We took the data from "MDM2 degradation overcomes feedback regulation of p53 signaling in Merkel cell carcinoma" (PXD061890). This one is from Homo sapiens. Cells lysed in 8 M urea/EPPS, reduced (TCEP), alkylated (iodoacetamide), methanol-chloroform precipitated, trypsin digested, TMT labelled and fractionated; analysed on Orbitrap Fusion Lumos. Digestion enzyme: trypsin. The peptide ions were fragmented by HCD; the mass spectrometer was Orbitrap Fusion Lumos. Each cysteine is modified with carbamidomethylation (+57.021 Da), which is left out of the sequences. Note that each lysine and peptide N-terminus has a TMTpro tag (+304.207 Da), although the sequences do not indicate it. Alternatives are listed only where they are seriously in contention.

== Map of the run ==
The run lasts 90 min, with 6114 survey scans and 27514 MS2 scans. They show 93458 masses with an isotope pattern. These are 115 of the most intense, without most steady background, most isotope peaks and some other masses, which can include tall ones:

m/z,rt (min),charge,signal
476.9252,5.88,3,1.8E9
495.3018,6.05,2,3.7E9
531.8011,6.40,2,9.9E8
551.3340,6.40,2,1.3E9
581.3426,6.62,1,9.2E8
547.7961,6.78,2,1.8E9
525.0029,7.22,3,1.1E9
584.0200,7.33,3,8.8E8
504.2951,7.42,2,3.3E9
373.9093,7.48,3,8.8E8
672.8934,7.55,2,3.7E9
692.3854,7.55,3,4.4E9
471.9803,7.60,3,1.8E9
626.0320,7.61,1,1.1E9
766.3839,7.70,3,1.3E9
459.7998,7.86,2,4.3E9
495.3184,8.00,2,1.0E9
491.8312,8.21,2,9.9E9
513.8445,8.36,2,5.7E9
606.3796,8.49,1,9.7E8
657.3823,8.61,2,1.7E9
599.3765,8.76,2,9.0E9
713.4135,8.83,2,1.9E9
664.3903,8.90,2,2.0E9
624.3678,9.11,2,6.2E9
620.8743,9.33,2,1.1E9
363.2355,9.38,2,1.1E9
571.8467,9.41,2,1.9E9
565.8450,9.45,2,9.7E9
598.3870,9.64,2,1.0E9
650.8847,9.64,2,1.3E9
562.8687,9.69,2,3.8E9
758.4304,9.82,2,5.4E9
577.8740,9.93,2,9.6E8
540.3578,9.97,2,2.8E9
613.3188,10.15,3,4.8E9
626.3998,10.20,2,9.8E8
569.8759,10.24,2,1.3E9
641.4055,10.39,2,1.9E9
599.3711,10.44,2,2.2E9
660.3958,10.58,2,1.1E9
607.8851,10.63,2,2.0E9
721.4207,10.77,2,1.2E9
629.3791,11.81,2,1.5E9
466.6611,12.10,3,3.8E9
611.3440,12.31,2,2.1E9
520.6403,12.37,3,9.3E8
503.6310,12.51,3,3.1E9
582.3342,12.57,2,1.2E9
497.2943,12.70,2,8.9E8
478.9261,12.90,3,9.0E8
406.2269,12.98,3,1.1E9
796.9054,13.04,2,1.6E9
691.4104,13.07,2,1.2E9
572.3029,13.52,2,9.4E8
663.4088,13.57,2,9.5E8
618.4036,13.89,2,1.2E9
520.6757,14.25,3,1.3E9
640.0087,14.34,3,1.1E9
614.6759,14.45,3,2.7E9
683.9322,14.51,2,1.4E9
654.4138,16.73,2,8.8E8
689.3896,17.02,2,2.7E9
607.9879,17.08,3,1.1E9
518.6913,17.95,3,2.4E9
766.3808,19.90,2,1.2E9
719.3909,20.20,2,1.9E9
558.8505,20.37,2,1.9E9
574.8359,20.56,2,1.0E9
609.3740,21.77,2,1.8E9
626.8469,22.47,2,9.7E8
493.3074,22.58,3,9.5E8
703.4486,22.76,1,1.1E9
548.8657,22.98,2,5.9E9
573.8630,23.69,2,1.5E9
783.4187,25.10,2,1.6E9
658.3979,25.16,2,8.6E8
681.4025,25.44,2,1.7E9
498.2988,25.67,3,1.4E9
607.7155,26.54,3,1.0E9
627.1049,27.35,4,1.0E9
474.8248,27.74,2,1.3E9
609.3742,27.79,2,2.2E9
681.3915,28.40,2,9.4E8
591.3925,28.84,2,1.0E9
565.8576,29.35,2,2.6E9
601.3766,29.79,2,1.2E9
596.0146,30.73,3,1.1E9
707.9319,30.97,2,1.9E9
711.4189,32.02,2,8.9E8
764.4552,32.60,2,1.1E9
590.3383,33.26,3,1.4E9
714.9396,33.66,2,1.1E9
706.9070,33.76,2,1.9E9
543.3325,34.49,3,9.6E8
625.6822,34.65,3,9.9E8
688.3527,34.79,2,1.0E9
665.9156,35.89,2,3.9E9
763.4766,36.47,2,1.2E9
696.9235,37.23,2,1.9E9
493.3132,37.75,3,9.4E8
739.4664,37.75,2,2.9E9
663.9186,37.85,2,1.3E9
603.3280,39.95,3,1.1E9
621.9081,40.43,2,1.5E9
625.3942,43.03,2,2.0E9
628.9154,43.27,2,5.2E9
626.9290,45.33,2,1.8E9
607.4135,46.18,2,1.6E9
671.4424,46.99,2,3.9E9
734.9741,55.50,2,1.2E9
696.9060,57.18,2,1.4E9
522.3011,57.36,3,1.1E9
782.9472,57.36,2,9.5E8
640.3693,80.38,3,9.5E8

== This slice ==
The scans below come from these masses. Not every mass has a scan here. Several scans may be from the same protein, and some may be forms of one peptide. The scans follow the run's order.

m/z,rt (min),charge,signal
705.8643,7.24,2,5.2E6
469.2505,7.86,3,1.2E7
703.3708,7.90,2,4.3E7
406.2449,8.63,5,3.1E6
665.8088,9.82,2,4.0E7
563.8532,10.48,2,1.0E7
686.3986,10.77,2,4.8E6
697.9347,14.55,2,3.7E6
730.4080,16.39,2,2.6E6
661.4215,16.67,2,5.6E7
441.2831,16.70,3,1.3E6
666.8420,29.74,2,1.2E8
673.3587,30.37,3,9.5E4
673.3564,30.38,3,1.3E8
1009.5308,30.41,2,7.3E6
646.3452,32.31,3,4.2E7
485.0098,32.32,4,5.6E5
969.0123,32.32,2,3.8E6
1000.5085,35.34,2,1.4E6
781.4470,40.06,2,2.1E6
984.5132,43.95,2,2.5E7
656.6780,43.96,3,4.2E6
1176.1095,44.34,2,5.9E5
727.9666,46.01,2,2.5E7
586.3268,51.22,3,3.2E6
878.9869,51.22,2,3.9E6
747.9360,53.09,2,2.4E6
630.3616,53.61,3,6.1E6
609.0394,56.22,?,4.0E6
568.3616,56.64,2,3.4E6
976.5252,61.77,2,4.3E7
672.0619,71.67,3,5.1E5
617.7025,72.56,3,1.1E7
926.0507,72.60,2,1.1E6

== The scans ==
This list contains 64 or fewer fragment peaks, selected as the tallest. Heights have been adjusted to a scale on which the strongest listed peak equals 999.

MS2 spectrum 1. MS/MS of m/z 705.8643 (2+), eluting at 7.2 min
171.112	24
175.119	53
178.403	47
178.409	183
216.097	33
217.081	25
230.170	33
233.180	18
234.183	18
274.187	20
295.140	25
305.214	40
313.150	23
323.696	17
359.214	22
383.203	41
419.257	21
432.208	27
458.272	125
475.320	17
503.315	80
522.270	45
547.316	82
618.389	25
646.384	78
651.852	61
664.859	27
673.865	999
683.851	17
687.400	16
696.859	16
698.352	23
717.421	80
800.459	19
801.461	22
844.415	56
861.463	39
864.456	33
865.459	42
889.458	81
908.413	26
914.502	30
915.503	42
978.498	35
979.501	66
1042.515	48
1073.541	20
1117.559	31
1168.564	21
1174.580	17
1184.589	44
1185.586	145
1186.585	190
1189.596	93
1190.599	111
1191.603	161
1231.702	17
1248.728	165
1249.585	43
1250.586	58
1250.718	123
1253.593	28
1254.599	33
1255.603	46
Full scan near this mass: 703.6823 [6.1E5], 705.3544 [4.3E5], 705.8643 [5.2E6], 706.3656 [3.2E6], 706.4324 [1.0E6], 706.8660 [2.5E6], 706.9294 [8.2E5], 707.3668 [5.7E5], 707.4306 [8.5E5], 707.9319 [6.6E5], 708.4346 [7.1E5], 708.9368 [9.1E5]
Fragment ions: 175.119 [y_1 +R]; 274.187 [y_2 +V]; 522.270 [y_4 +M[Oxidation]T]; 908.413 [y_8]; 503.315 [b_2 +PT]; 687.400 [b_4 +PS]; 889.458 [b_6 +SD]; 458.272 [y_4-CH4SO]; 844.415 [y_8-CH4SO]; 1073.541 [b_8-CH4SO]; 475.320 [a_2]; 861.463 [a_6]; 673.865 [p-CH4SO++]; 696.859 [p-H2O++]; 305.214 [cleaved tag]
Rank 1: PTPSSDM[Oxidation]TVR
P(correct): 70%

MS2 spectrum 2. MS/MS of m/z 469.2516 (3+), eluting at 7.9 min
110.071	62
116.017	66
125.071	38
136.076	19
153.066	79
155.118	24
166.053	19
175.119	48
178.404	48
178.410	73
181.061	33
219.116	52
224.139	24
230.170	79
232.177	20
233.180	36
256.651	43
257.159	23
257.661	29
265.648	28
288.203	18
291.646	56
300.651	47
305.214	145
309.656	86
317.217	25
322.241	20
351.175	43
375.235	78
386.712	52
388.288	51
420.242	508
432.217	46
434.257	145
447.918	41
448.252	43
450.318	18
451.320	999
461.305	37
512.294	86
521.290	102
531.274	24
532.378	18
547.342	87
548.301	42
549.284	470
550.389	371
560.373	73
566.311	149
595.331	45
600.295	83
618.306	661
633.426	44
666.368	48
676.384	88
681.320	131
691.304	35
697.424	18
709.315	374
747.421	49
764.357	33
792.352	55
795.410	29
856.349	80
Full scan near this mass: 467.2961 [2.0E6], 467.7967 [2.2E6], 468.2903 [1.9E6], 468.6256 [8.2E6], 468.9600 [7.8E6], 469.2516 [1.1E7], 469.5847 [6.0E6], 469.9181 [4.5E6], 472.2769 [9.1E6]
Fragment ions: 175.119 [y_1 +R]; 288.203 [y_2 +L]; 375.235 [y_3 +S]; 512.294 [y_4 +H]; 256.651 [y_4++]; 434.257 [b_1 +E]; 547.342 [b_2 +I]; 676.384 [b_3 +E]; 747.421 [b_4 +A]; 595.331 [y_5-CH4SO]; 666.368 [y_6-CH4SO]; 795.410 [y_7-CH4SO]; 447.918 [p-CH4SO+++]; 110.071 [imm(H)]; 305.214 [cleaved tag]; 448.252 [p-CH4SO+++ M+1]
Rank 1: EIEAM[Oxidation]HSLR
P(correct): 90%

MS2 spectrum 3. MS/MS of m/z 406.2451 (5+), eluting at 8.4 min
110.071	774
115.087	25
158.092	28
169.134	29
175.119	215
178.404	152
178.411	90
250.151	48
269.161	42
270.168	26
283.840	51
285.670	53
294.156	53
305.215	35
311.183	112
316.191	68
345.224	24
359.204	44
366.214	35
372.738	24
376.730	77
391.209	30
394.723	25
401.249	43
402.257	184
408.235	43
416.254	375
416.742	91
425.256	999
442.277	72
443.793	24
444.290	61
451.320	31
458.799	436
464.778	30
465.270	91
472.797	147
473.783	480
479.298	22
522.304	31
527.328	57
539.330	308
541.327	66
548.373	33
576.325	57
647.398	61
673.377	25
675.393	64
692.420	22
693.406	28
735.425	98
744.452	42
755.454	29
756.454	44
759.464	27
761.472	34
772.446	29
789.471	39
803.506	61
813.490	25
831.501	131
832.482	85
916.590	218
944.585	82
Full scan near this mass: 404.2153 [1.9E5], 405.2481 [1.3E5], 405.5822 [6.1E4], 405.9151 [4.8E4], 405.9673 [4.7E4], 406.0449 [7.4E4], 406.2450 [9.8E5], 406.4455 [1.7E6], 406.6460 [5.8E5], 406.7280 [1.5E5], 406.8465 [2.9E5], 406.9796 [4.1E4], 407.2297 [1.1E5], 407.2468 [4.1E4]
Fragment ions: 175.119 [y_1 +R]; 345.224 [y_3 +AV]; 442.277 [y_4 +P]; 539.330 [y_5 +P]; 270.168 [y_5++]; 376.730 [y_7++ +GR]; 425.256 [y_8++ +P]; 283.840 [y_8+++]; 473.783 [y_9++ +P]; 316.191 [y_9+++]; 735.425 [y_14++]; 372.738 [b_4++]; 831.501 [b_5 +S]; 416.254 [b_5++]; 944.585 [b_6 +I]; 472.797 [b_6++]; 541.327 [b_7++ +H]; 158.092 [y_1-NH3]; 522.304 [y_5-NH3]; 832.482 [y_8-NH3]; 416.742 [y_8-NH3++]; 465.270 [y_9-NH3++]; 813.490 [b_5-H2O]; 803.506 [a_5]; 916.590 [a_6]; 311.183 [int. PGR]; 408.235 [int. PPGR]; 576.325 [int. PGRPPA]; 110.071 [imm(H)]; 305.215 [cleaved tag]
Rank 1: RPVSSIHPPGRPPAVR
P(correct): 99%

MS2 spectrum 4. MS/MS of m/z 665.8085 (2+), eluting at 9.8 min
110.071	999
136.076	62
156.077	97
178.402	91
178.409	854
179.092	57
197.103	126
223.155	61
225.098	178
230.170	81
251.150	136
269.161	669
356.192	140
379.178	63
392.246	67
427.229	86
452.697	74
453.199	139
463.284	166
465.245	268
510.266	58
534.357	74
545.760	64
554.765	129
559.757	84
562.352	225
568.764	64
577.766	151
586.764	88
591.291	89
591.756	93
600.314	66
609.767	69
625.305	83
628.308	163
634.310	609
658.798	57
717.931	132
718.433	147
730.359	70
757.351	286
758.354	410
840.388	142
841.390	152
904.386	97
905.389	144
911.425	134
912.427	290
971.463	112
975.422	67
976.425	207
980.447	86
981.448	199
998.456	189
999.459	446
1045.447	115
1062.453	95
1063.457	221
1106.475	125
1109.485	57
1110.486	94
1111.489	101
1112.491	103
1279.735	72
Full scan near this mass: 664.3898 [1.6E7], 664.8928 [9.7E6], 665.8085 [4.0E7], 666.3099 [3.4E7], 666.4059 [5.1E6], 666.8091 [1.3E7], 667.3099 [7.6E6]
Fragment ions: nothing assigned
Rank 1: not identified

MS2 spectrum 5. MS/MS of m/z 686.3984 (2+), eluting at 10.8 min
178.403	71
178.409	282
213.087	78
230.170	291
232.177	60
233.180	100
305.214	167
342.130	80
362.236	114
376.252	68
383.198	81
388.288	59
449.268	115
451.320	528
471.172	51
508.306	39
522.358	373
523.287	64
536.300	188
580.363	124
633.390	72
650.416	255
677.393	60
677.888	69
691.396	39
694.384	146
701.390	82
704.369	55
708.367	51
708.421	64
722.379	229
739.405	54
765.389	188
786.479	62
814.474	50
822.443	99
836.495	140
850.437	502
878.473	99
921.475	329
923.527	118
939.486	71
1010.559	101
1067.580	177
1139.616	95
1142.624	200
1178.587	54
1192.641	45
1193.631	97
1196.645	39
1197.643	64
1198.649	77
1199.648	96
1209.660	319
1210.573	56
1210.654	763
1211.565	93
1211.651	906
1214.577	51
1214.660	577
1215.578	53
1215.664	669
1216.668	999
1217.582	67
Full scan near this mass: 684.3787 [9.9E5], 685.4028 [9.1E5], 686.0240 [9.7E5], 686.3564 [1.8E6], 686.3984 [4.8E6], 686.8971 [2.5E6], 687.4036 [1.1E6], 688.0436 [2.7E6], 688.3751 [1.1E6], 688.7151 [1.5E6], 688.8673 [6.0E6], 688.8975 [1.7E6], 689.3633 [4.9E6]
Fragment ions: 451.320 [y_1 +K]; 522.358 [y_2 +A]; 650.416 [y_3 +Q]; 836.495 [y_4 +W]; 923.527 [y_5 +S]; 1010.559 [y_6 +S]; 362.236 [b_1 +G]; 449.268 [b_2 +S]; 536.300 [b_3 +S]; 722.379 [b_4 +W]; 850.437 [b_5 +Q]; 921.475 [b_6 +A]; 633.390 [y_3-NH3]; 704.369 [b_4-H2O]; 508.306 [a_3]; 694.384 [a_4]; 822.443 [a_5]; 677.393 [p-H2O++]; 677.888 [p-NH3++]; 305.214 [cleaved tag]
Rank 1: GSSWQAK
P(correct): 99%
Likely interfering peptide: AM[Oxidation]GQGLPDEEQEK, charge 3, m/z 686.02; its peaks: 523.287 [b_2]; 580.363 [y_2]; 708.367 [b_4]; 708.421 [y_3]; 765.389 [b_5]; 878.473 [b_6]; 1178.587 [y_7]

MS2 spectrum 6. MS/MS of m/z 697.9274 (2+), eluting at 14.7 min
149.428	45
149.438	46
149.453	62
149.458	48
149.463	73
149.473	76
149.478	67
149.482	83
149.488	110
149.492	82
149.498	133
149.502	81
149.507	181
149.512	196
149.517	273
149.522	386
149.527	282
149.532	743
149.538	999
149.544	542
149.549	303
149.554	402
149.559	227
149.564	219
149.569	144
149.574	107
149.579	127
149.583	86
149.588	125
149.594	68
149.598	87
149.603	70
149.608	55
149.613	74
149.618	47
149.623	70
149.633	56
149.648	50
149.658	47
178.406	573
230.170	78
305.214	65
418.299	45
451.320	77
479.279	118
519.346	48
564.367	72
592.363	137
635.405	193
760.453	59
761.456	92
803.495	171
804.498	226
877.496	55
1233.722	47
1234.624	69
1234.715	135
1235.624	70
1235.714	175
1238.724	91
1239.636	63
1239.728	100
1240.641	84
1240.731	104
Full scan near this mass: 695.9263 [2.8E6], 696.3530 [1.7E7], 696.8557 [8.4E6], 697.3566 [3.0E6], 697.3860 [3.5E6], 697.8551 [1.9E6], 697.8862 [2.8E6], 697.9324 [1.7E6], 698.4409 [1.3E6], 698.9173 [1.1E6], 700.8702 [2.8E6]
Fragment ions: 451.320 [y_1 +K]; 635.405 [y_3 +PS]; 803.495 [y_5 +PA]; 479.279 [b_2 +SS]; 592.363 [b_3 +L]; 760.453 [b_5 +PA]; 564.367 [a_3]; 305.214 [cleaved tag]
Rank 1: SSLPAPSK
P(correct): 90%

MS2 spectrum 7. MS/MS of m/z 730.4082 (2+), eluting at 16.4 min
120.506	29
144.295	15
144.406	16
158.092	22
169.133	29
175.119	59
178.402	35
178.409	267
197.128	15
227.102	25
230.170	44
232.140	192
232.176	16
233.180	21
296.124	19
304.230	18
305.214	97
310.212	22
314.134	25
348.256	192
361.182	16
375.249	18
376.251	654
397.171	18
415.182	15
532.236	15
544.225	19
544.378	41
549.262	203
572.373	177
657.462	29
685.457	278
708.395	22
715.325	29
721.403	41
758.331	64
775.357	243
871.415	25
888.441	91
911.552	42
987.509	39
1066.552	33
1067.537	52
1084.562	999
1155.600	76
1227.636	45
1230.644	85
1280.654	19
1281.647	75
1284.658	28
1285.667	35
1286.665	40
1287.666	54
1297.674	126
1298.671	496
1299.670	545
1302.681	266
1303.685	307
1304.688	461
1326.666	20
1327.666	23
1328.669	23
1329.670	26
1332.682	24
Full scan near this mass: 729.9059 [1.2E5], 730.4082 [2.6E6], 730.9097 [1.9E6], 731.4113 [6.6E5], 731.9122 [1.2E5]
Fragment ions: 175.119 [y_1 +R]; 232.140 [y_2 +G]; 361.182 [y_3 +E]; 549.262 [y_5 +ST]; 775.357 [y_7 +PE]; 888.441 [y_8 +L]; 987.509 [y_9 +V]; 1084.562 [y_10 +P]; 376.251 [b_1 +A]; 572.373 [b_3 +PV]; 685.457 [b_4 +L]; 911.552 [b_6 +PE]; 158.092 [y_1-NH3]; 532.236 [y_5-NH3]; 758.331 [y_7-NH3]; 871.415 [y_8-NH3]; 1066.552 [y_10-H2O]; 1067.537 [y_10-NH3]; 348.256 [a_1]; 544.378 [a_3]; 657.462 [a_4]; 721.403 [p-H2O++]; 169.133 [int. PV-CO]; 197.128 [int. PV]; 227.102 [int. PE]; 296.124 [int. PES-H2O]; 310.212 [int. PVL]; 314.134 [int. PES]; 415.182 [int. PEST]; 544.225 [int. PESTE]; 305.214 [cleaved tag]
Rank 1: APVLPESTEGR
P(correct): 99%

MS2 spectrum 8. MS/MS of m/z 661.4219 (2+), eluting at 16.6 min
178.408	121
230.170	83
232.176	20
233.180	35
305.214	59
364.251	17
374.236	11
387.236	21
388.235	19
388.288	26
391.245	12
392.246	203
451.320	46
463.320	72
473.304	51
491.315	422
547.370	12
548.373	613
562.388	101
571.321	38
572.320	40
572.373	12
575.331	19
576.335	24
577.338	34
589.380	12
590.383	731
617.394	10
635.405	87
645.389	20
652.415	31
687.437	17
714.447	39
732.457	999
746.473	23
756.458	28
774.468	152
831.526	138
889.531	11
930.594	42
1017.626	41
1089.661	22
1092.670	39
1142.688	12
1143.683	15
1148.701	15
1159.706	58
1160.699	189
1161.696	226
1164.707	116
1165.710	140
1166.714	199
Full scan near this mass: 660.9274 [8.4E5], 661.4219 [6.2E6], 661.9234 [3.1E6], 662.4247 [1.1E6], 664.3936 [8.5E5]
Fragment ions: 451.320 [y_1 +K]; 548.373 [y_2 +P]; 635.405 [y_3 +S]; 732.457 [y_4 +P]; 590.383 [b_3 +TLA]; 687.437 [b_4 +P]; 774.468 [b_5 +S]; 617.394 [y_3-H2O]; 714.447 [y_4-H2O]; 572.373 [b_3-H2O]; 756.458 [b_5-H2O]; 562.388 [a_3]; 746.473 [a_5]; 652.415 [p-H2O++]; 305.214 [cleaved tag]
Rank 1: TLAPSPK
P(correct): 90%

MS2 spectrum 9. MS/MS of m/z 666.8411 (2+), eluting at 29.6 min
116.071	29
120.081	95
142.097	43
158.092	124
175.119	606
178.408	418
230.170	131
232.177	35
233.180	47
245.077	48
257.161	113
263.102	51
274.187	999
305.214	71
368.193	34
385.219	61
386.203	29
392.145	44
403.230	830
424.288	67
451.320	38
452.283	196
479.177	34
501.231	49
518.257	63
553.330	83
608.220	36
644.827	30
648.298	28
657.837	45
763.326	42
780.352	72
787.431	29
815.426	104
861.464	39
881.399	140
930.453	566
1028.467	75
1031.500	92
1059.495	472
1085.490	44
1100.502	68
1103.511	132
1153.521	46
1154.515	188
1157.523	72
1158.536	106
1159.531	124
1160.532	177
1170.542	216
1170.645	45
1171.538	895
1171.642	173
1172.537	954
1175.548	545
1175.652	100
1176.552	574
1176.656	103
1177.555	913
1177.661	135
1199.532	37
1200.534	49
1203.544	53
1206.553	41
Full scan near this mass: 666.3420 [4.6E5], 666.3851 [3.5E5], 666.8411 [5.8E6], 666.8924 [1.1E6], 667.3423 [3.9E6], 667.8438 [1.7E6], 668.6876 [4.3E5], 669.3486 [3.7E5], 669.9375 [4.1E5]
Fragment ions: 175.119 [y_1 +R]; 274.187 [y_2 +V]; 403.230 [y_3 +E]; 518.257 [y_4 +D]; 780.352 [y_6 +DF]; 881.399 [y_7 +T]; 452.283 [b_1 +F]; 553.330 [b_2 +T]; 815.426 [b_4 +DF]; 930.453 [b_5 +D]; 1059.495 [b_6 +E]; 158.092 [y_1-NH3]; 257.161 [y_2-NH3]; 385.219 [y_3-H2O]; 386.203 [y_3-NH3]; 501.231 [y_4-NH3]; 648.298 [y_5-NH3]; 763.326 [y_6-NH3]; 424.288 [a_1]; 787.431 [a_4]; 1031.500 [a_6]; 657.837 [p-H2O++]; 245.077 [int. DE]; 263.102 [int. DF]; 392.145 [int. FDE]; 479.177 [int. TDFD]; 120.081 [imm(F)]; 305.214 [cleaved tag]
Rank 1: FTDFDEVR
P(correct): 99%

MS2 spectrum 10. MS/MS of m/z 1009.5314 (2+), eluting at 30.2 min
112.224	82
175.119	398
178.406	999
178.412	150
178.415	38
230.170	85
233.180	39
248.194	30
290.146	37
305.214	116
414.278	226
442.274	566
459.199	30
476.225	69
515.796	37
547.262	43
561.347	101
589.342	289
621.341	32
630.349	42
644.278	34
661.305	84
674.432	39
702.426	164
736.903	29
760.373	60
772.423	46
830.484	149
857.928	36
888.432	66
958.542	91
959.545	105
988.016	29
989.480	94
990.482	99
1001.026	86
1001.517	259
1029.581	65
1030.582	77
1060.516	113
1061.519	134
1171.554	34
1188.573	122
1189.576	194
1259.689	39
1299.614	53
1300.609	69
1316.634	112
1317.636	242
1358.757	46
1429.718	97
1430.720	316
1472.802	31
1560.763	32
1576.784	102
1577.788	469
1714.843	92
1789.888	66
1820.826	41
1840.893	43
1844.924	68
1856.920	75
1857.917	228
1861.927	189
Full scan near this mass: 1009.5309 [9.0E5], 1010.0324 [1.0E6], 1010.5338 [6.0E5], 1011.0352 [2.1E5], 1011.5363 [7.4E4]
Fragment ions: 175.119 [y_1 +R]; 290.146 [y_2 +D]; 476.225 [y_3 +W]; 547.262 [y_4 +A]; 661.305 [y_5 +N]; 760.373 [y_6 +V]; 888.432 [y_7 +Q]; 989.480 [y_8 +T]; 1060.516 [y_9 +A]; 1188.573 [y_10 +Q]; 1316.634 [y_11 +Q]; 1429.718 [y_12 +L]; 1576.784 [y_13 +F]; 442.274 [b_1 +H]; 589.342 [b_2 +F]; 702.426 [b_3 +L]; 830.484 [b_4 +Q]; 958.542 [b_5 +Q]; 1029.581 [b_6 +A]; 459.199 [y_3-NH3]; 644.278 [y_5-NH3]; 1171.554 [y_10-NH3]; 1299.614 [y_11-NH3]; 414.278 [a_1]; 561.347 [a_2]; 674.432 [a_3]; 1001.026 [p-NH3++]; 305.214 [cleaved tag]; 959.545 [b_5 M+1]; 990.482 [y_8 M+1]; 1030.582 [b_6 M+1]; 1061.519 [y_9 M+1]; 1300.609 [y_11-NH3 M+1]
Rank 1: HFLQQATQVNAWDR
P(correct): 99%

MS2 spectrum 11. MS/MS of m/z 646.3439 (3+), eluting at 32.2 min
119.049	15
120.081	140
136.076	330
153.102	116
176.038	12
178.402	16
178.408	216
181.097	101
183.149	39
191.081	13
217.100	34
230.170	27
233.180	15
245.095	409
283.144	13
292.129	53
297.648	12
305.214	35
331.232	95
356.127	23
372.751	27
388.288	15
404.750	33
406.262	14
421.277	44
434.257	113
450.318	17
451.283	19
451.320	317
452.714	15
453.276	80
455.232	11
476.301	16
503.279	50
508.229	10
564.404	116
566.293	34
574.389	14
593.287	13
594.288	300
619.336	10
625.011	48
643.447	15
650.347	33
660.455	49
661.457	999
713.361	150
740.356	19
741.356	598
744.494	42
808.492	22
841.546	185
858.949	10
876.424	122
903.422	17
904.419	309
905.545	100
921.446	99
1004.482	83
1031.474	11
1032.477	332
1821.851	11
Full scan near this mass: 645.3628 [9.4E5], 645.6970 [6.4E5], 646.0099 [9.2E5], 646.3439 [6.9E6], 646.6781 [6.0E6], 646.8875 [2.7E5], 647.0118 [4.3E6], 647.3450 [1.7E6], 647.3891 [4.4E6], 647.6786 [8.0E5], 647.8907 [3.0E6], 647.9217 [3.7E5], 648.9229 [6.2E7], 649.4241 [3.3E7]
Fragment ions: 451.320 [y_1 +K]; 564.404 [y_2 +L]; 661.457 [y_3 +P]; 331.232 [y_3++]; 808.492 [y_4 +M[Oxidation]]; 404.750 [y_4++]; 905.545 [y_5 +P]; 453.276 [y_5++]; 434.257 [b_1 +E]; 594.288 [b_2 +C]; 741.356 [b_3 +F]; 904.419 [b_4 +Y]; 1032.477 [b_5 +Q]; 643.447 [y_3-H2O]; 744.494 [y_4-CH4SO]; 372.751 [y_4-CH4SO++]; 841.546 [y_5-CH4SO]; 421.277 [y_5-CH4SO++]; 406.262 [a_1]; 566.293 [a_2]; 713.361 [a_3]; 876.424 [a_4]; 1004.482 [a_5]; 625.011 [p-CH4SO+++]; 217.100 [int. PM[Oxidation]-CO]; 245.095 [int. PM[Oxidation]]; 292.129 [int. YQ]; 455.232 [int. PM[Oxidation]PL]; 120.081 [imm(F)]; 136.076 [imm(Y)]; 305.214 [cleaved tag]
Rank 1: ECFYQPM[Oxidation]PLK
P(correct): 99%

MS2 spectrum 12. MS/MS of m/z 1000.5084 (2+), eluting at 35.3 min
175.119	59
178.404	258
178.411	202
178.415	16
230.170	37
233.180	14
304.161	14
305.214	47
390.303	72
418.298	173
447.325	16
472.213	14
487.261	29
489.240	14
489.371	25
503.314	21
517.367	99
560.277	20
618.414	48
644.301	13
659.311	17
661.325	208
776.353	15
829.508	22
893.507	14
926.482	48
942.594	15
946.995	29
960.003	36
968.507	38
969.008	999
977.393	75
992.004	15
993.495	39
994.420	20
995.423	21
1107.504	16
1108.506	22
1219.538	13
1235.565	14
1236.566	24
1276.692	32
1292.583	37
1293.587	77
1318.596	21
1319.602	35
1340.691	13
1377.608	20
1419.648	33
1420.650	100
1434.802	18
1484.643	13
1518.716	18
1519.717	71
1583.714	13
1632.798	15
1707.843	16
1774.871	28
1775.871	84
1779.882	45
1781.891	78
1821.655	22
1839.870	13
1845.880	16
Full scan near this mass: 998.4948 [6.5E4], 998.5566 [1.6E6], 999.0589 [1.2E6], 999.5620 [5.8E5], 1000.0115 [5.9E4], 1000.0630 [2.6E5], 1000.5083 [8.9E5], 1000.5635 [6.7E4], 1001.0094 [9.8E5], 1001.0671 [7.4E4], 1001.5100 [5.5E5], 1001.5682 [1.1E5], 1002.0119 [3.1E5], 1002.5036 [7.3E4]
Fragment ions: 175.119 [y_1 +R]; 304.161 [y_2 +E]; 489.240 [y_4 +GQ]; 560.277 [y_5 +A]; 661.325 [y_6 +T]; 776.353 [y_7 +D]; 994.420 [y_8 +W[Dioxidation]]; 1107.504 [y_9 +I]; 1235.565 [y_10 +Q]; 418.298 [b_1 +L]; 517.367 [b_2 +V]; 618.414 [b_3 +T]; 893.507 [b_5 +M[Oxidation]Q]; 472.213 [y_4-NH3]; 644.301 [y_6-NH3]; 977.393 [y_8-NH3]; 1318.596 [y_11-CH4SO]; 1419.648 [y_12-CH4SO]; 1518.716 [y_13-CH4SO]; 829.508 [b_5-CH4SO]; 942.594 [b_6-CH4SO]; 390.303 [a_1]; 489.371 [a_2]; 968.507 [p-CH4SO++]; 305.214 [cleaved tag]; 995.423 [y_8 M+1]
Rank 1: LVTM[Oxidation]QIW[Dioxidation]DTAGQER
P(correct): 90%

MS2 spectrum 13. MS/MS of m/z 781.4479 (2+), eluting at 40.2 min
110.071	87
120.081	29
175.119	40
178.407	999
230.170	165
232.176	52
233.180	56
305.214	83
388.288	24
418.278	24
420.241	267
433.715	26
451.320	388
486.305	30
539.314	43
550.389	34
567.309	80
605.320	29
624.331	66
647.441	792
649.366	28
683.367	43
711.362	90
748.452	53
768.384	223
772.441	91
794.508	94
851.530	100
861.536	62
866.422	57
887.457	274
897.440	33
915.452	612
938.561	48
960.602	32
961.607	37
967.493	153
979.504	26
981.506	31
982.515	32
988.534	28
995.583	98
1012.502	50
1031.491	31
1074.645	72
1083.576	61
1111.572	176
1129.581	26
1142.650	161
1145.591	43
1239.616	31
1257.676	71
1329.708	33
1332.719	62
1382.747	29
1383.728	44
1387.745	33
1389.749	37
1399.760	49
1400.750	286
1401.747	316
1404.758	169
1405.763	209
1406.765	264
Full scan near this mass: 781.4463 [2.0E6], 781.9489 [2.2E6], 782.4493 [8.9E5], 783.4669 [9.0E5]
Fragment ions: 451.320 [y_1 +K]; 550.389 [y_2 +V]; 647.441 [y_3 +P]; 794.508 [y_4 +F]; 851.530 [y_5 +G]; 938.561 [y_6 +S]; 995.583 [y_7 +G]; 1142.650 [y_8 +F]; 420.241 [b_1 +D]; 567.309 [b_2 +F]; 624.331 [b_3 +G]; 711.362 [b_4 +S]; 768.384 [b_5 +G]; 915.452 [b_6 +F]; 1012.502 [b_7 +P]; 1111.572 [b_8 +V]; 897.440 [b_6-H2O]; 539.314 [a_2]; 683.367 [a_4]; 887.457 [a_6]; 1083.576 [a_8]; 772.441 [p-H2O++]; 120.081 [imm(F)]; 305.214 [cleaved tag]
Rank 1: DFGSGFPVK
P(correct): 99%
Likely interfering peptide: TVVSGLVNHVPLEQM[Oxidation]QNR, charge 3, m/z 781.09; its peaks: 175.119 [y_1]; 748.452 [b_5]; 861.536 [b_6]; 960.602 [b_7]; 1031.491 [y_8]; 1074.645 [b_8]

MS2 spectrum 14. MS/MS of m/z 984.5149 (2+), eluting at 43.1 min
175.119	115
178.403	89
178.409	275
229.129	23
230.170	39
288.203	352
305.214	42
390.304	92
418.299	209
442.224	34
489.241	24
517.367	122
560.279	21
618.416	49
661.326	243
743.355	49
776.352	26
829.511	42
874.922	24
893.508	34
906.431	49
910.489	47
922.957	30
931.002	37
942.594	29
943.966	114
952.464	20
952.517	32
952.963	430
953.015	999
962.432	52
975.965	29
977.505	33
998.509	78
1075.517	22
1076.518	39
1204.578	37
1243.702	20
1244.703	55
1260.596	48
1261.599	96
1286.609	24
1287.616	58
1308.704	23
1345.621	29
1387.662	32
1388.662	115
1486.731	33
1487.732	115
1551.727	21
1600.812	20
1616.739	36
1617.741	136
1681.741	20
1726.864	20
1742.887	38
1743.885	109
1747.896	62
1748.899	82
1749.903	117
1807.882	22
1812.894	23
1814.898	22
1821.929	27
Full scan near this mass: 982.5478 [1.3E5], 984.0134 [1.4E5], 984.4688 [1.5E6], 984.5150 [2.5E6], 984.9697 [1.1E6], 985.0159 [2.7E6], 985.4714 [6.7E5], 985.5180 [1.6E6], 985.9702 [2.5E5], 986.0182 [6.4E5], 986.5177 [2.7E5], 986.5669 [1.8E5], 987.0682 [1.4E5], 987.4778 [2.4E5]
Relative to scan 12, the neutral mass is about 31.99 Da lighter. Shared peaks include scan 12's b_2, b_3, b_5, y_1, y_4, y_5, y_6 and y_7. Moved by the same mass: scan 12's y_8 to 962.432, y_9 to 1075.517.
Fragment ions: 175.119 [y_1 +R]; 489.241 [y_4 +GQE]; 560.279 [y_5 +A]; 661.326 [y_6 +T]; 776.352 [y_7 +D]; 962.432 [y_8 +W]; 1075.517 [y_9 +I]; 418.299 [b_1 +L]; 517.367 [b_2 +V]; 618.416 [b_3 +T]; 893.508 [b_5 +M[Oxidation]Q]; 1286.609 [y_11-CH4SO]; 1387.662 [y_12-CH4SO]; 1486.731 [y_13-CH4SO]; 829.511 [b_5-CH4SO]; 942.594 [b_6-CH4SO]; 1243.702 [b_8-CH4SO]; 390.304 [a_1]; 952.517 [p-CH4SO++]; 305.214 [cleaved tag]
Rank 1: LVTM[Oxidation]QIWDTAGQER
P(correct): 99%

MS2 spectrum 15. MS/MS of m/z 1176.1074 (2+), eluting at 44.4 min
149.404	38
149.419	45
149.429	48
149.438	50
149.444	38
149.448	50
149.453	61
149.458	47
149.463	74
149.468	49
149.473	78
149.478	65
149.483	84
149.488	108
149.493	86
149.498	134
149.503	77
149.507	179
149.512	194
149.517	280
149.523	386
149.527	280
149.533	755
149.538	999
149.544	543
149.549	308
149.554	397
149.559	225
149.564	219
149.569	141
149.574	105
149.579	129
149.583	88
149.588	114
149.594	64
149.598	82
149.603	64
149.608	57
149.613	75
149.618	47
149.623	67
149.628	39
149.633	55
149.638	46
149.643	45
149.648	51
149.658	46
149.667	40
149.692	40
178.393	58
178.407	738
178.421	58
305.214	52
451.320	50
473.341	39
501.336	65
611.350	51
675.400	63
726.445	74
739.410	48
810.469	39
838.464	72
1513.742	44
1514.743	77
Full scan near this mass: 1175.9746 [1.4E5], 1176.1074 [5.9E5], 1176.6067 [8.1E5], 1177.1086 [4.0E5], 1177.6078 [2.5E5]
Fragment ions: 451.320 [y_1 +K]; 611.350 [y_2 +C]; 739.410 [y_3 +Q]; 1513.742 [y_9]; 501.336 [b_2 +PV]; 675.400 [b_4 +SS]; 838.464 [b_5 +Y]; 473.341 [a_2]; 810.469 [a_5]; 305.214 [cleaved tag]; 1514.743 [y_9 M+1]
Rank 1: PVSSYPNTFEWQCK
P(correct): 55%

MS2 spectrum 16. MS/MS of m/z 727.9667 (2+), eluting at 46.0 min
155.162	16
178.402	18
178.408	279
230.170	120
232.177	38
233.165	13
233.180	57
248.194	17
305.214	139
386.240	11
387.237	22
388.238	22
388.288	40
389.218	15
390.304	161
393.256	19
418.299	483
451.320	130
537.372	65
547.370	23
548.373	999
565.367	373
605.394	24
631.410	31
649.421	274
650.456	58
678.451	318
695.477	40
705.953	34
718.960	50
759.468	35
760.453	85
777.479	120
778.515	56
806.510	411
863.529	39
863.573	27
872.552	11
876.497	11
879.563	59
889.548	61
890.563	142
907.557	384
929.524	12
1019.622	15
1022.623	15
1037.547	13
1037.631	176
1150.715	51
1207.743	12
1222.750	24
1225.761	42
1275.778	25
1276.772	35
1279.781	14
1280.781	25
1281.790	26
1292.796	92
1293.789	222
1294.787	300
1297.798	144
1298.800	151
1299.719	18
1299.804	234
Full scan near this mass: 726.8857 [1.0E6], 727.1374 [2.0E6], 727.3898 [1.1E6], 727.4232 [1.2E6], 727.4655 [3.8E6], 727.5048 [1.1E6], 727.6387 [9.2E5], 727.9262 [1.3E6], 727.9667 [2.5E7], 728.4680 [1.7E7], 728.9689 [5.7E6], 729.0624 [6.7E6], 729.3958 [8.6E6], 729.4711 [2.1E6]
Fragment ions: 451.320 [y_1 +K]; 548.373 [y_2 +P]; 649.421 [y_3 +T]; 777.479 [y_4 +Q]; 890.563 [y_5 +L]; 1037.631 [y_6 +F]; 418.299 [b_1 +L]; 565.367 [b_2 +F]; 678.451 [b_3 +L]; 806.510 [b_4 +Q]; 907.557 [b_5 +T]; 631.410 [y_3-H2O]; 759.468 [y_4-H2O]; 760.453 [y_4-NH3]; 872.552 [y_5-H2O]; 1019.622 [y_6-H2O]; 889.548 [b_5-H2O]; 390.304 [a_1]; 537.372 [a_2]; 650.456 [a_3]; 778.515 [a_4]; 879.563 [a_5]; 718.960 [p-H2O++]; 389.218 [int. FLQ]; 305.214 [cleaved tag]
Rank 1: LFLQTPK
P(correct): 99%

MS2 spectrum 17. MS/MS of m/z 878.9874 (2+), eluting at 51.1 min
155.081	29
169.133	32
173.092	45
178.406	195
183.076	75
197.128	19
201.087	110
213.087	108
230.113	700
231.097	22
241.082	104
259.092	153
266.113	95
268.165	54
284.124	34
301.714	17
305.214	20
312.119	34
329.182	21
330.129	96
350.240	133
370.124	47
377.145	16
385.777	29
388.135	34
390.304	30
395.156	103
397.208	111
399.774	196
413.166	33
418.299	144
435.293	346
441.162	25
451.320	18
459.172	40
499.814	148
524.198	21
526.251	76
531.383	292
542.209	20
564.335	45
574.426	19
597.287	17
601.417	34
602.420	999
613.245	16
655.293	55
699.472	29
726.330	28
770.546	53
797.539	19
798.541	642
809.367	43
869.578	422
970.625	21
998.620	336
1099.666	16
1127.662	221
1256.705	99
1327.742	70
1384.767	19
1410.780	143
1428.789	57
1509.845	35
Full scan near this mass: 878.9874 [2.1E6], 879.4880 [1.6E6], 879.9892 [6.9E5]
Fragment ions: 230.113 [y_2 +PN]; 329.182 [y_3 +V]; 418.299 [b_1 +L]; 531.383 [b_2 +I]; 602.420 [b_3 +A]; 699.472 [b_4 +P]; 798.541 [b_5 +V]; 869.578 [b_6 +A]; 998.620 [b_7 +E]; 1127.662 [b_8 +E]; 1256.705 [b_9 +E]; 1327.742 [b_10 +A]; 1428.789 [b_11 +T]; 213.087 [y_2-NH3]; 1410.780 [b_11-H2O]; 1509.845 [b_12-H2O]; 390.304 [a_1]; 574.426 [a_3]; 770.546 [a_5]; 970.625 [a_7]; 1099.666 [a_8]; 155.081 [int. AT-H2O]; 169.133 [int. PV-CO]; 173.092 [int. AT]; 183.076 [int. AE-H2O]; 197.128 [int. PV]; 201.087 [int. AE]; 231.097 [int. EE-CO]; 241.082 [int. EE-H2O]; 259.092 [int. EE]; 268.165 [int. APV]; 312.119 [int. AEE-H2O]; 330.129 [int. AEE]; 370.124 [int. EEE-H2O]; 388.135 [int. EEE]; 397.208 [int. PVAE]; 459.172 [int. AEEE]; 526.251 [int. PVAEE]; 655.293 [int. PVAEEE]; 305.214 [cleaved tag]
Rank 1: LIAPVAEEEATVPN
P(correct): 99%

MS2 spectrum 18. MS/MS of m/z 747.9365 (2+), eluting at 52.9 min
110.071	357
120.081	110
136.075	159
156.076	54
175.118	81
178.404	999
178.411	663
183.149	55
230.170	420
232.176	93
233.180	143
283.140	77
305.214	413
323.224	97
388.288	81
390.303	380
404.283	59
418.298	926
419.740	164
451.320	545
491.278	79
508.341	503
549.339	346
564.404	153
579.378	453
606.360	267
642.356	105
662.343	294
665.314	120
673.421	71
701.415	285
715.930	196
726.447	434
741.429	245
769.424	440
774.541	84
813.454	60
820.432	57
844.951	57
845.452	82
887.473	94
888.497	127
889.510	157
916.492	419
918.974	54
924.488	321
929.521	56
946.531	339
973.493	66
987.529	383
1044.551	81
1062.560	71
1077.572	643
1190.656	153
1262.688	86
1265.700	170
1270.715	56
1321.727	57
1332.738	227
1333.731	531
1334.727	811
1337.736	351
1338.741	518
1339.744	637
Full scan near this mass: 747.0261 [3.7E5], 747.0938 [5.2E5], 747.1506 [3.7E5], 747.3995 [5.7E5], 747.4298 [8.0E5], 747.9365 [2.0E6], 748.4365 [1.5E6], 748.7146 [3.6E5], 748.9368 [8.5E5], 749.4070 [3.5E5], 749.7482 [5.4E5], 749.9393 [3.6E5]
Fragment ions: 451.320 [y_1 +K]; 508.341 [y_2 +G]; 579.378 [y_3 +A]; 726.447 [y_4 +F]; 889.510 [y_5 +Y]; 946.531 [y_6 +G]; 1077.572 [y_7 +M]; 418.298 [b_1 +I]; 549.339 [b_2 +M]; 606.360 [b_3 +G]; 769.424 [b_4 +Y]; 916.492 [b_5 +F]; 987.529 [b_6 +A]; 1044.551 [b_7 +G]; 390.303 [a_1]; 741.429 [a_4]; 888.497 [a_5]; 120.081 [imm(F)]; 136.075 [imm(Y)]; 305.214 [cleaved tag]
Rank 1: IMGYFAGK
P(correct): 99%

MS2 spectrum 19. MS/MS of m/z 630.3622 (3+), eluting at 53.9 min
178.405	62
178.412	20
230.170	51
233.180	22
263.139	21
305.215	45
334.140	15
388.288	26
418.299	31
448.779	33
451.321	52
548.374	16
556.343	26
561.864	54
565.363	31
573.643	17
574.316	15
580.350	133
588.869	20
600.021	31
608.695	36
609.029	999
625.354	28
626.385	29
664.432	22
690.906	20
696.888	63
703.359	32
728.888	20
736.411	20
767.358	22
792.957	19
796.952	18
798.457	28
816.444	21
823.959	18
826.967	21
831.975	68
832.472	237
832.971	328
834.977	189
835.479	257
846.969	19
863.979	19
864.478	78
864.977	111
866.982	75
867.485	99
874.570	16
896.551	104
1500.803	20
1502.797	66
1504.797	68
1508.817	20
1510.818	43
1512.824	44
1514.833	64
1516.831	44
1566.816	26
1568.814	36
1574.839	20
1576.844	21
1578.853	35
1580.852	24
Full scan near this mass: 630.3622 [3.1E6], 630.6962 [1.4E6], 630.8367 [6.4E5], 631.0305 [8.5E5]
Fragment ions: nothing assigned
Rank 1: no confident match

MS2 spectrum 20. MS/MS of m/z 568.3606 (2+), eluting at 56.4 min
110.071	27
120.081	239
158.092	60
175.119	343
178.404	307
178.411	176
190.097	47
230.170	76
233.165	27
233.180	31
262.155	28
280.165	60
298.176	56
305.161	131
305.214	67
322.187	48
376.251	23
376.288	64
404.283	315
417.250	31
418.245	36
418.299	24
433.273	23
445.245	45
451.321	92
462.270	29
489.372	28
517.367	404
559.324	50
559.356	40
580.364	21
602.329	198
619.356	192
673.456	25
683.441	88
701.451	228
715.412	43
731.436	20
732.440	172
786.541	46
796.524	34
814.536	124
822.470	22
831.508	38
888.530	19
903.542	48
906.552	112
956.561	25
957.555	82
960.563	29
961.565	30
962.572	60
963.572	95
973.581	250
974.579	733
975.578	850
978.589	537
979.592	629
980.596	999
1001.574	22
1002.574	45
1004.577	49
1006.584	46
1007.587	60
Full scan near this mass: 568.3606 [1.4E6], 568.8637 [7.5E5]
Fragment ions: 175.119 [y_1 +R]; 322.187 [y_2 +F]; 619.356 [y_5 +PSL]; 732.440 [y_6 +I]; 404.283 [b_1 +V]; 517.367 [b_2 +I]; 701.451 [b_4 +PS]; 814.536 [b_5 +L]; 158.092 [y_1-NH3]; 305.161 [y_2-NH3]; 418.245 [y_3-NH3]; 602.329 [y_5-NH3]; 715.412 [y_6-NH3]; 683.441 [b_4-H2O]; 796.524 [b_5-H2O]; 376.288 [a_1]; 489.372 [a_2]; 673.456 [a_4]; 786.541 [a_5]; 559.356 [p-H2O++]; 280.165 [int. IPS-H2O]; 298.176 [int. IPS]; 445.245 [int. PSLF]; 120.081 [imm(F)]; 305.214 [cleaved tag]
Rank 1: VIPSLFR
P(correct): 99%

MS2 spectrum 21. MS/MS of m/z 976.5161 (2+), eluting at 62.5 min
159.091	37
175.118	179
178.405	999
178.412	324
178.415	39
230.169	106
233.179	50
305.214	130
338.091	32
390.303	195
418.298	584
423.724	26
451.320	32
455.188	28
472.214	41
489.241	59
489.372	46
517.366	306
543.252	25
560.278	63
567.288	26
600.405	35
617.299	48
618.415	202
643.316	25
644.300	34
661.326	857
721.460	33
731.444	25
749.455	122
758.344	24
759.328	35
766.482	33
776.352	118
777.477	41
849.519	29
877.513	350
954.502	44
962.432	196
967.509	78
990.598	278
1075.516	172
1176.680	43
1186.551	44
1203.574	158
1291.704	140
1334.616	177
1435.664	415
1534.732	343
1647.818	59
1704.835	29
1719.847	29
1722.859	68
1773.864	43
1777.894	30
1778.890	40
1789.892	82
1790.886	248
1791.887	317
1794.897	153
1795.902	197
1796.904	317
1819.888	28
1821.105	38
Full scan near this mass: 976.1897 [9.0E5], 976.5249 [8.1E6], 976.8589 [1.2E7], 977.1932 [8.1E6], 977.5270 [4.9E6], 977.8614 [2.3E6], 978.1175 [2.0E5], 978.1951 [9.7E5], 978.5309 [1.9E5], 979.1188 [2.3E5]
Relative to scan 14, this peptide measures about 16.00 Da lighter. Shared peaks include scan 14's b_3, y_1, y_4, y_5, y_6, y_7, y_8 and y_9. Shifted by that mass: that scan's b_5 to 877.513.
Fragment ions: 175.118 [y_1 +R]; 489.241 [y_4 +GQE]; 560.278 [y_5 +A]; 661.326 [y_6 +T]; 776.352 [y_7 +D]; 962.432 [y_8 +W]; 1075.516 [y_9 +I]; 1203.574 [y_10 +Q]; 1334.616 [y_11 +M]; 1435.664 [y_12 +T]; 1534.732 [y_13 +V]; 418.298 [b_1 +L]; 517.366 [b_2 +V]; 618.415 [b_3 +T]; 749.455 [b_4 +M]; 877.513 [b_5 +Q]; 990.598 [b_6 +I]; 1176.680 [b_7 +W]; 1291.704 [b_8 +D]; 472.214 [y_4-NH3]; 543.252 [y_5-NH3]; 643.316 [y_6-H2O]; 644.300 [y_6-NH3]; 758.344 [y_7-H2O]; 759.328 [y_7-NH3]; 1186.551 [y_10-NH3]; 600.405 [b_3-H2O]; 731.444 [b_4-H2O]; 390.303 [a_1]; 489.372 [a_2]; 721.460 [a_4]; 849.519 [a_5]; 967.509 [p-H2O++]; 159.091 [imm(W)]; 305.214 [cleaved tag]
Rank 1: LVTMQIWDTAGQER
P(correct): 99%

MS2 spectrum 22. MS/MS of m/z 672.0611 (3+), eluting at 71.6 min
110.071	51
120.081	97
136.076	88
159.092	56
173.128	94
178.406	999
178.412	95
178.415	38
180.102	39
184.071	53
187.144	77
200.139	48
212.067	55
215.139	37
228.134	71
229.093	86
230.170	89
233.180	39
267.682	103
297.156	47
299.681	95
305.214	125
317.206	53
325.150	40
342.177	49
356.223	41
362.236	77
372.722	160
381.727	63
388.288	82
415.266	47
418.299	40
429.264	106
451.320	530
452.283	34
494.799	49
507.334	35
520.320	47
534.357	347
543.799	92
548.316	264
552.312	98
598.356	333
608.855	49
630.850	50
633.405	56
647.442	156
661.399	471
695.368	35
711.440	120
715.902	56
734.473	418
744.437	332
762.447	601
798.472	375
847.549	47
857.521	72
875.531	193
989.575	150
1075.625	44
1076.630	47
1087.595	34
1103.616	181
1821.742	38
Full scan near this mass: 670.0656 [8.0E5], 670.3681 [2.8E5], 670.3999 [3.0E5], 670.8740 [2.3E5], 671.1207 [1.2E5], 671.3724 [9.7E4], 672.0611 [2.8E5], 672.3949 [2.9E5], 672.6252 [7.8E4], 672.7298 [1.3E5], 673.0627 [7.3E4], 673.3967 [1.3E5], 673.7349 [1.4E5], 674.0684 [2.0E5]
Fragment ions: 451.320 [y_1 +K]; 598.356 [y_2 +M[Oxidation]]; 299.681 [y_2++]; 711.440 [y_3 +L]; 356.223 [y_3++]; 798.472 [y_4 +S]; 362.236 [b_1 +G]; 548.316 [b_2 +W]; 661.399 [b_3 +L]; 762.447 [b_4 +T]; 875.531 [b_5 +I]; 989.575 [b_6 +N]; 1103.616 [b_7 +N]; 534.357 [y_2-CH4SO]; 267.682 [y_2-CH4SO++]; 647.442 [y_3-CH4SO]; 734.473 [y_4-CH4SO]; 744.437 [b_4-H2O]; 857.521 [b_5-H2O]; 520.320 [a_2]; 633.405 [a_3]; 1075.625 [a_7]; 187.144 [int. LT-CO]; 200.139 [int. IN-CO]; 215.139 [int. LT]; 228.134 [int. IN]; 229.093 [int. NN]; 342.177 [int. INN]; 159.092 [imm(W)]; 305.214 [cleaved tag]; 1076.630 [a_7 M+1]
Rank 1: GWLTINNISLM[Oxidation]K
P(correct): 99%

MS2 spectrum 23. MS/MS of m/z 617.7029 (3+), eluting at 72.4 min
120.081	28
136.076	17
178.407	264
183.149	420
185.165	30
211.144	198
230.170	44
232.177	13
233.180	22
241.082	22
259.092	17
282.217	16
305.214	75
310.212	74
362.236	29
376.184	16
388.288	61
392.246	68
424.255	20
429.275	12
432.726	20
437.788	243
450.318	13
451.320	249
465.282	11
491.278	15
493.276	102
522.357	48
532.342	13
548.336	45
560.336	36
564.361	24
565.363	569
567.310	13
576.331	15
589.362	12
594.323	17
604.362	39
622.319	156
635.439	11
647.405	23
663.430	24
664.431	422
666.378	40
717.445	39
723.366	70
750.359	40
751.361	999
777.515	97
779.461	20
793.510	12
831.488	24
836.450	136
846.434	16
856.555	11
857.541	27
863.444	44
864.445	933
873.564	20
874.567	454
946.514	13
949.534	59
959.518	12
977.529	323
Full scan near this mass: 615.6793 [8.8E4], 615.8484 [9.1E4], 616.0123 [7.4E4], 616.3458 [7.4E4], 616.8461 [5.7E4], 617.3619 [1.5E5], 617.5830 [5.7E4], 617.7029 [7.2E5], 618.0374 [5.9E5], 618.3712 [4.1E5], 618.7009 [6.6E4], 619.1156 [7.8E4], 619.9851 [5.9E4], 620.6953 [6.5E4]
Fragment ions: 451.320 [y_1 +K]; 565.363 [y_2 +N]; 664.431 [y_3 +V]; 777.515 [y_4 +L]; 874.567 [y_5 +P]; 437.788 [y_5++]; 362.236 [b_1 +G]; 493.276 [b_2 +M]; 622.319 [b_3 +E]; 751.361 [b_4 +E]; 864.445 [b_5 +L]; 977.529 [b_6 +I]; 548.336 [y_2-NH3]; 647.405 [y_3-NH3]; 857.541 [y_5-NH3]; 429.275 [y_5-NH3++]; 846.434 [b_5-H2O]; 959.518 [b_6-H2O]; 465.282 [a_2]; 594.323 [a_3]; 723.366 [a_4]; 836.450 [a_5]; 949.534 [a_6]; 183.149 [int. IP-CO]; 211.144 [int. IP]; 241.082 [int. EE-H2O]; 259.092 [int. EE]; 310.212 [int. PLV]; 424.255 [int. PLVN]; 305.214 [cleaved tag]
Rank 1: GMEELIPLVNK
P(correct): 99%

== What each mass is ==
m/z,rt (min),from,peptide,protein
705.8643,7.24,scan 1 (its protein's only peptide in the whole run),PTPSSDM[Oxidation]TVR (uncertain),"ASAP1, if the peptide is right (rests on one peptide)"
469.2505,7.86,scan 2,EIEAM[Oxidation]HSLR,KDM5A
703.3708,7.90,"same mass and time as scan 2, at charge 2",EIEAM[Oxidation]HSLR,KDM5A
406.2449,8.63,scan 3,RPVSSIHPPGRPPAVR,DNM2
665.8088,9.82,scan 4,unknown,-
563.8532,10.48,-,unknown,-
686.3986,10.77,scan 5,GSSWQAK,KDM5A
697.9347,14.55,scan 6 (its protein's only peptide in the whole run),SSLPAPSK,AFF1 (rests on one peptide)
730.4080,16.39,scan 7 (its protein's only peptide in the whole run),APVLPESTEGR,FLCN (rests on one peptide)
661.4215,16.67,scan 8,TLAPSPK,BUB1
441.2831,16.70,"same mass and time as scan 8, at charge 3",TLAPSPK,BUB1
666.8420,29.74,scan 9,FTDFDEVR,DNM2 (or a close relative)
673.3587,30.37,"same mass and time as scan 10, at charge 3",HFLQQATQVNAWDR,NUP62
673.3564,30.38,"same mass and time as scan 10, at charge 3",HFLQQATQVNAWDR,NUP62
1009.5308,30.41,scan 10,HFLQQATQVNAWDR,NUP62
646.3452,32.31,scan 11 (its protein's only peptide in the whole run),ECFYQPM[Oxidation]PLK,TMED5 (rests on one peptide)
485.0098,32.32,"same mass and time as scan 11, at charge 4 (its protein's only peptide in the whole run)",ECFYQPM[Oxidation]PLK,TMED5 (rests on one peptide)
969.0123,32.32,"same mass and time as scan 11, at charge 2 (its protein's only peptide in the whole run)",ECFYQPM[Oxidation]PLK,TMED5 (rests on one peptide)
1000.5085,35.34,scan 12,LVTM[Oxidation]QIW[Dioxidation]DTAGQER,RAB7A
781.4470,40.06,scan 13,DFGSGFPVK,KDM5A
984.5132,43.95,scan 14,LVTM[Oxidation]QIWDTAGQER,RAB7A
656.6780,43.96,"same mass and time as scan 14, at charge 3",LVTM[Oxidation]QIWDTAGQER,RAB7A
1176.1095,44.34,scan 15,PVSSYPNTFEWQCK (uncertain),"BUB1, if the peptide is right"
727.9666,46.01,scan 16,LFLQTPK,LDHB
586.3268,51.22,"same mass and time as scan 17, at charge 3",LIAPVAEEEATVPN,LDHB
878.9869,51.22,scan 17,LIAPVAEEEATVPN,LDHB
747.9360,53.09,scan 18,IMGYFAGK,OCIAD1
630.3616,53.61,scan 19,unknown,-
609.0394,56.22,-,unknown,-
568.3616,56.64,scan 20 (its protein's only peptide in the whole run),VIPSLFR,OTULINL (rests on one peptide)
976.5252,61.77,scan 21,LVTMQIWDTAGQER,RAB7A
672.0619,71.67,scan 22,GWLTINNISLM[Oxidation]K,DNM2
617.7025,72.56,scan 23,GMEELIPLVNK,DNM2
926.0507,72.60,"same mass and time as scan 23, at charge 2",GMEELIPLVNK,DNM2

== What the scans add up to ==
- Scans 2, 5 and 13: 3 peptides of Lysine-specific demethylase 5A (KDM5A, P29375). These scans cover residues 417-425, 1137-1145 and 1200-1206 of its 1690 residues.
- Scans 3, 9, 22 and 23: 4 peptides of Dynamin-2 (DNM2, P50570). These scans cover residues 5-15, 91-98, 524-535 and 770-785 of its 870 residues. 1 of the peptides could also come from a close relative.
- Scans 16 and 17: 2 peptides of L-lactate dehydrogenase B chain (LDHB, P07195). These scans cover residues 8-21 and 71-77 of its 334 residues.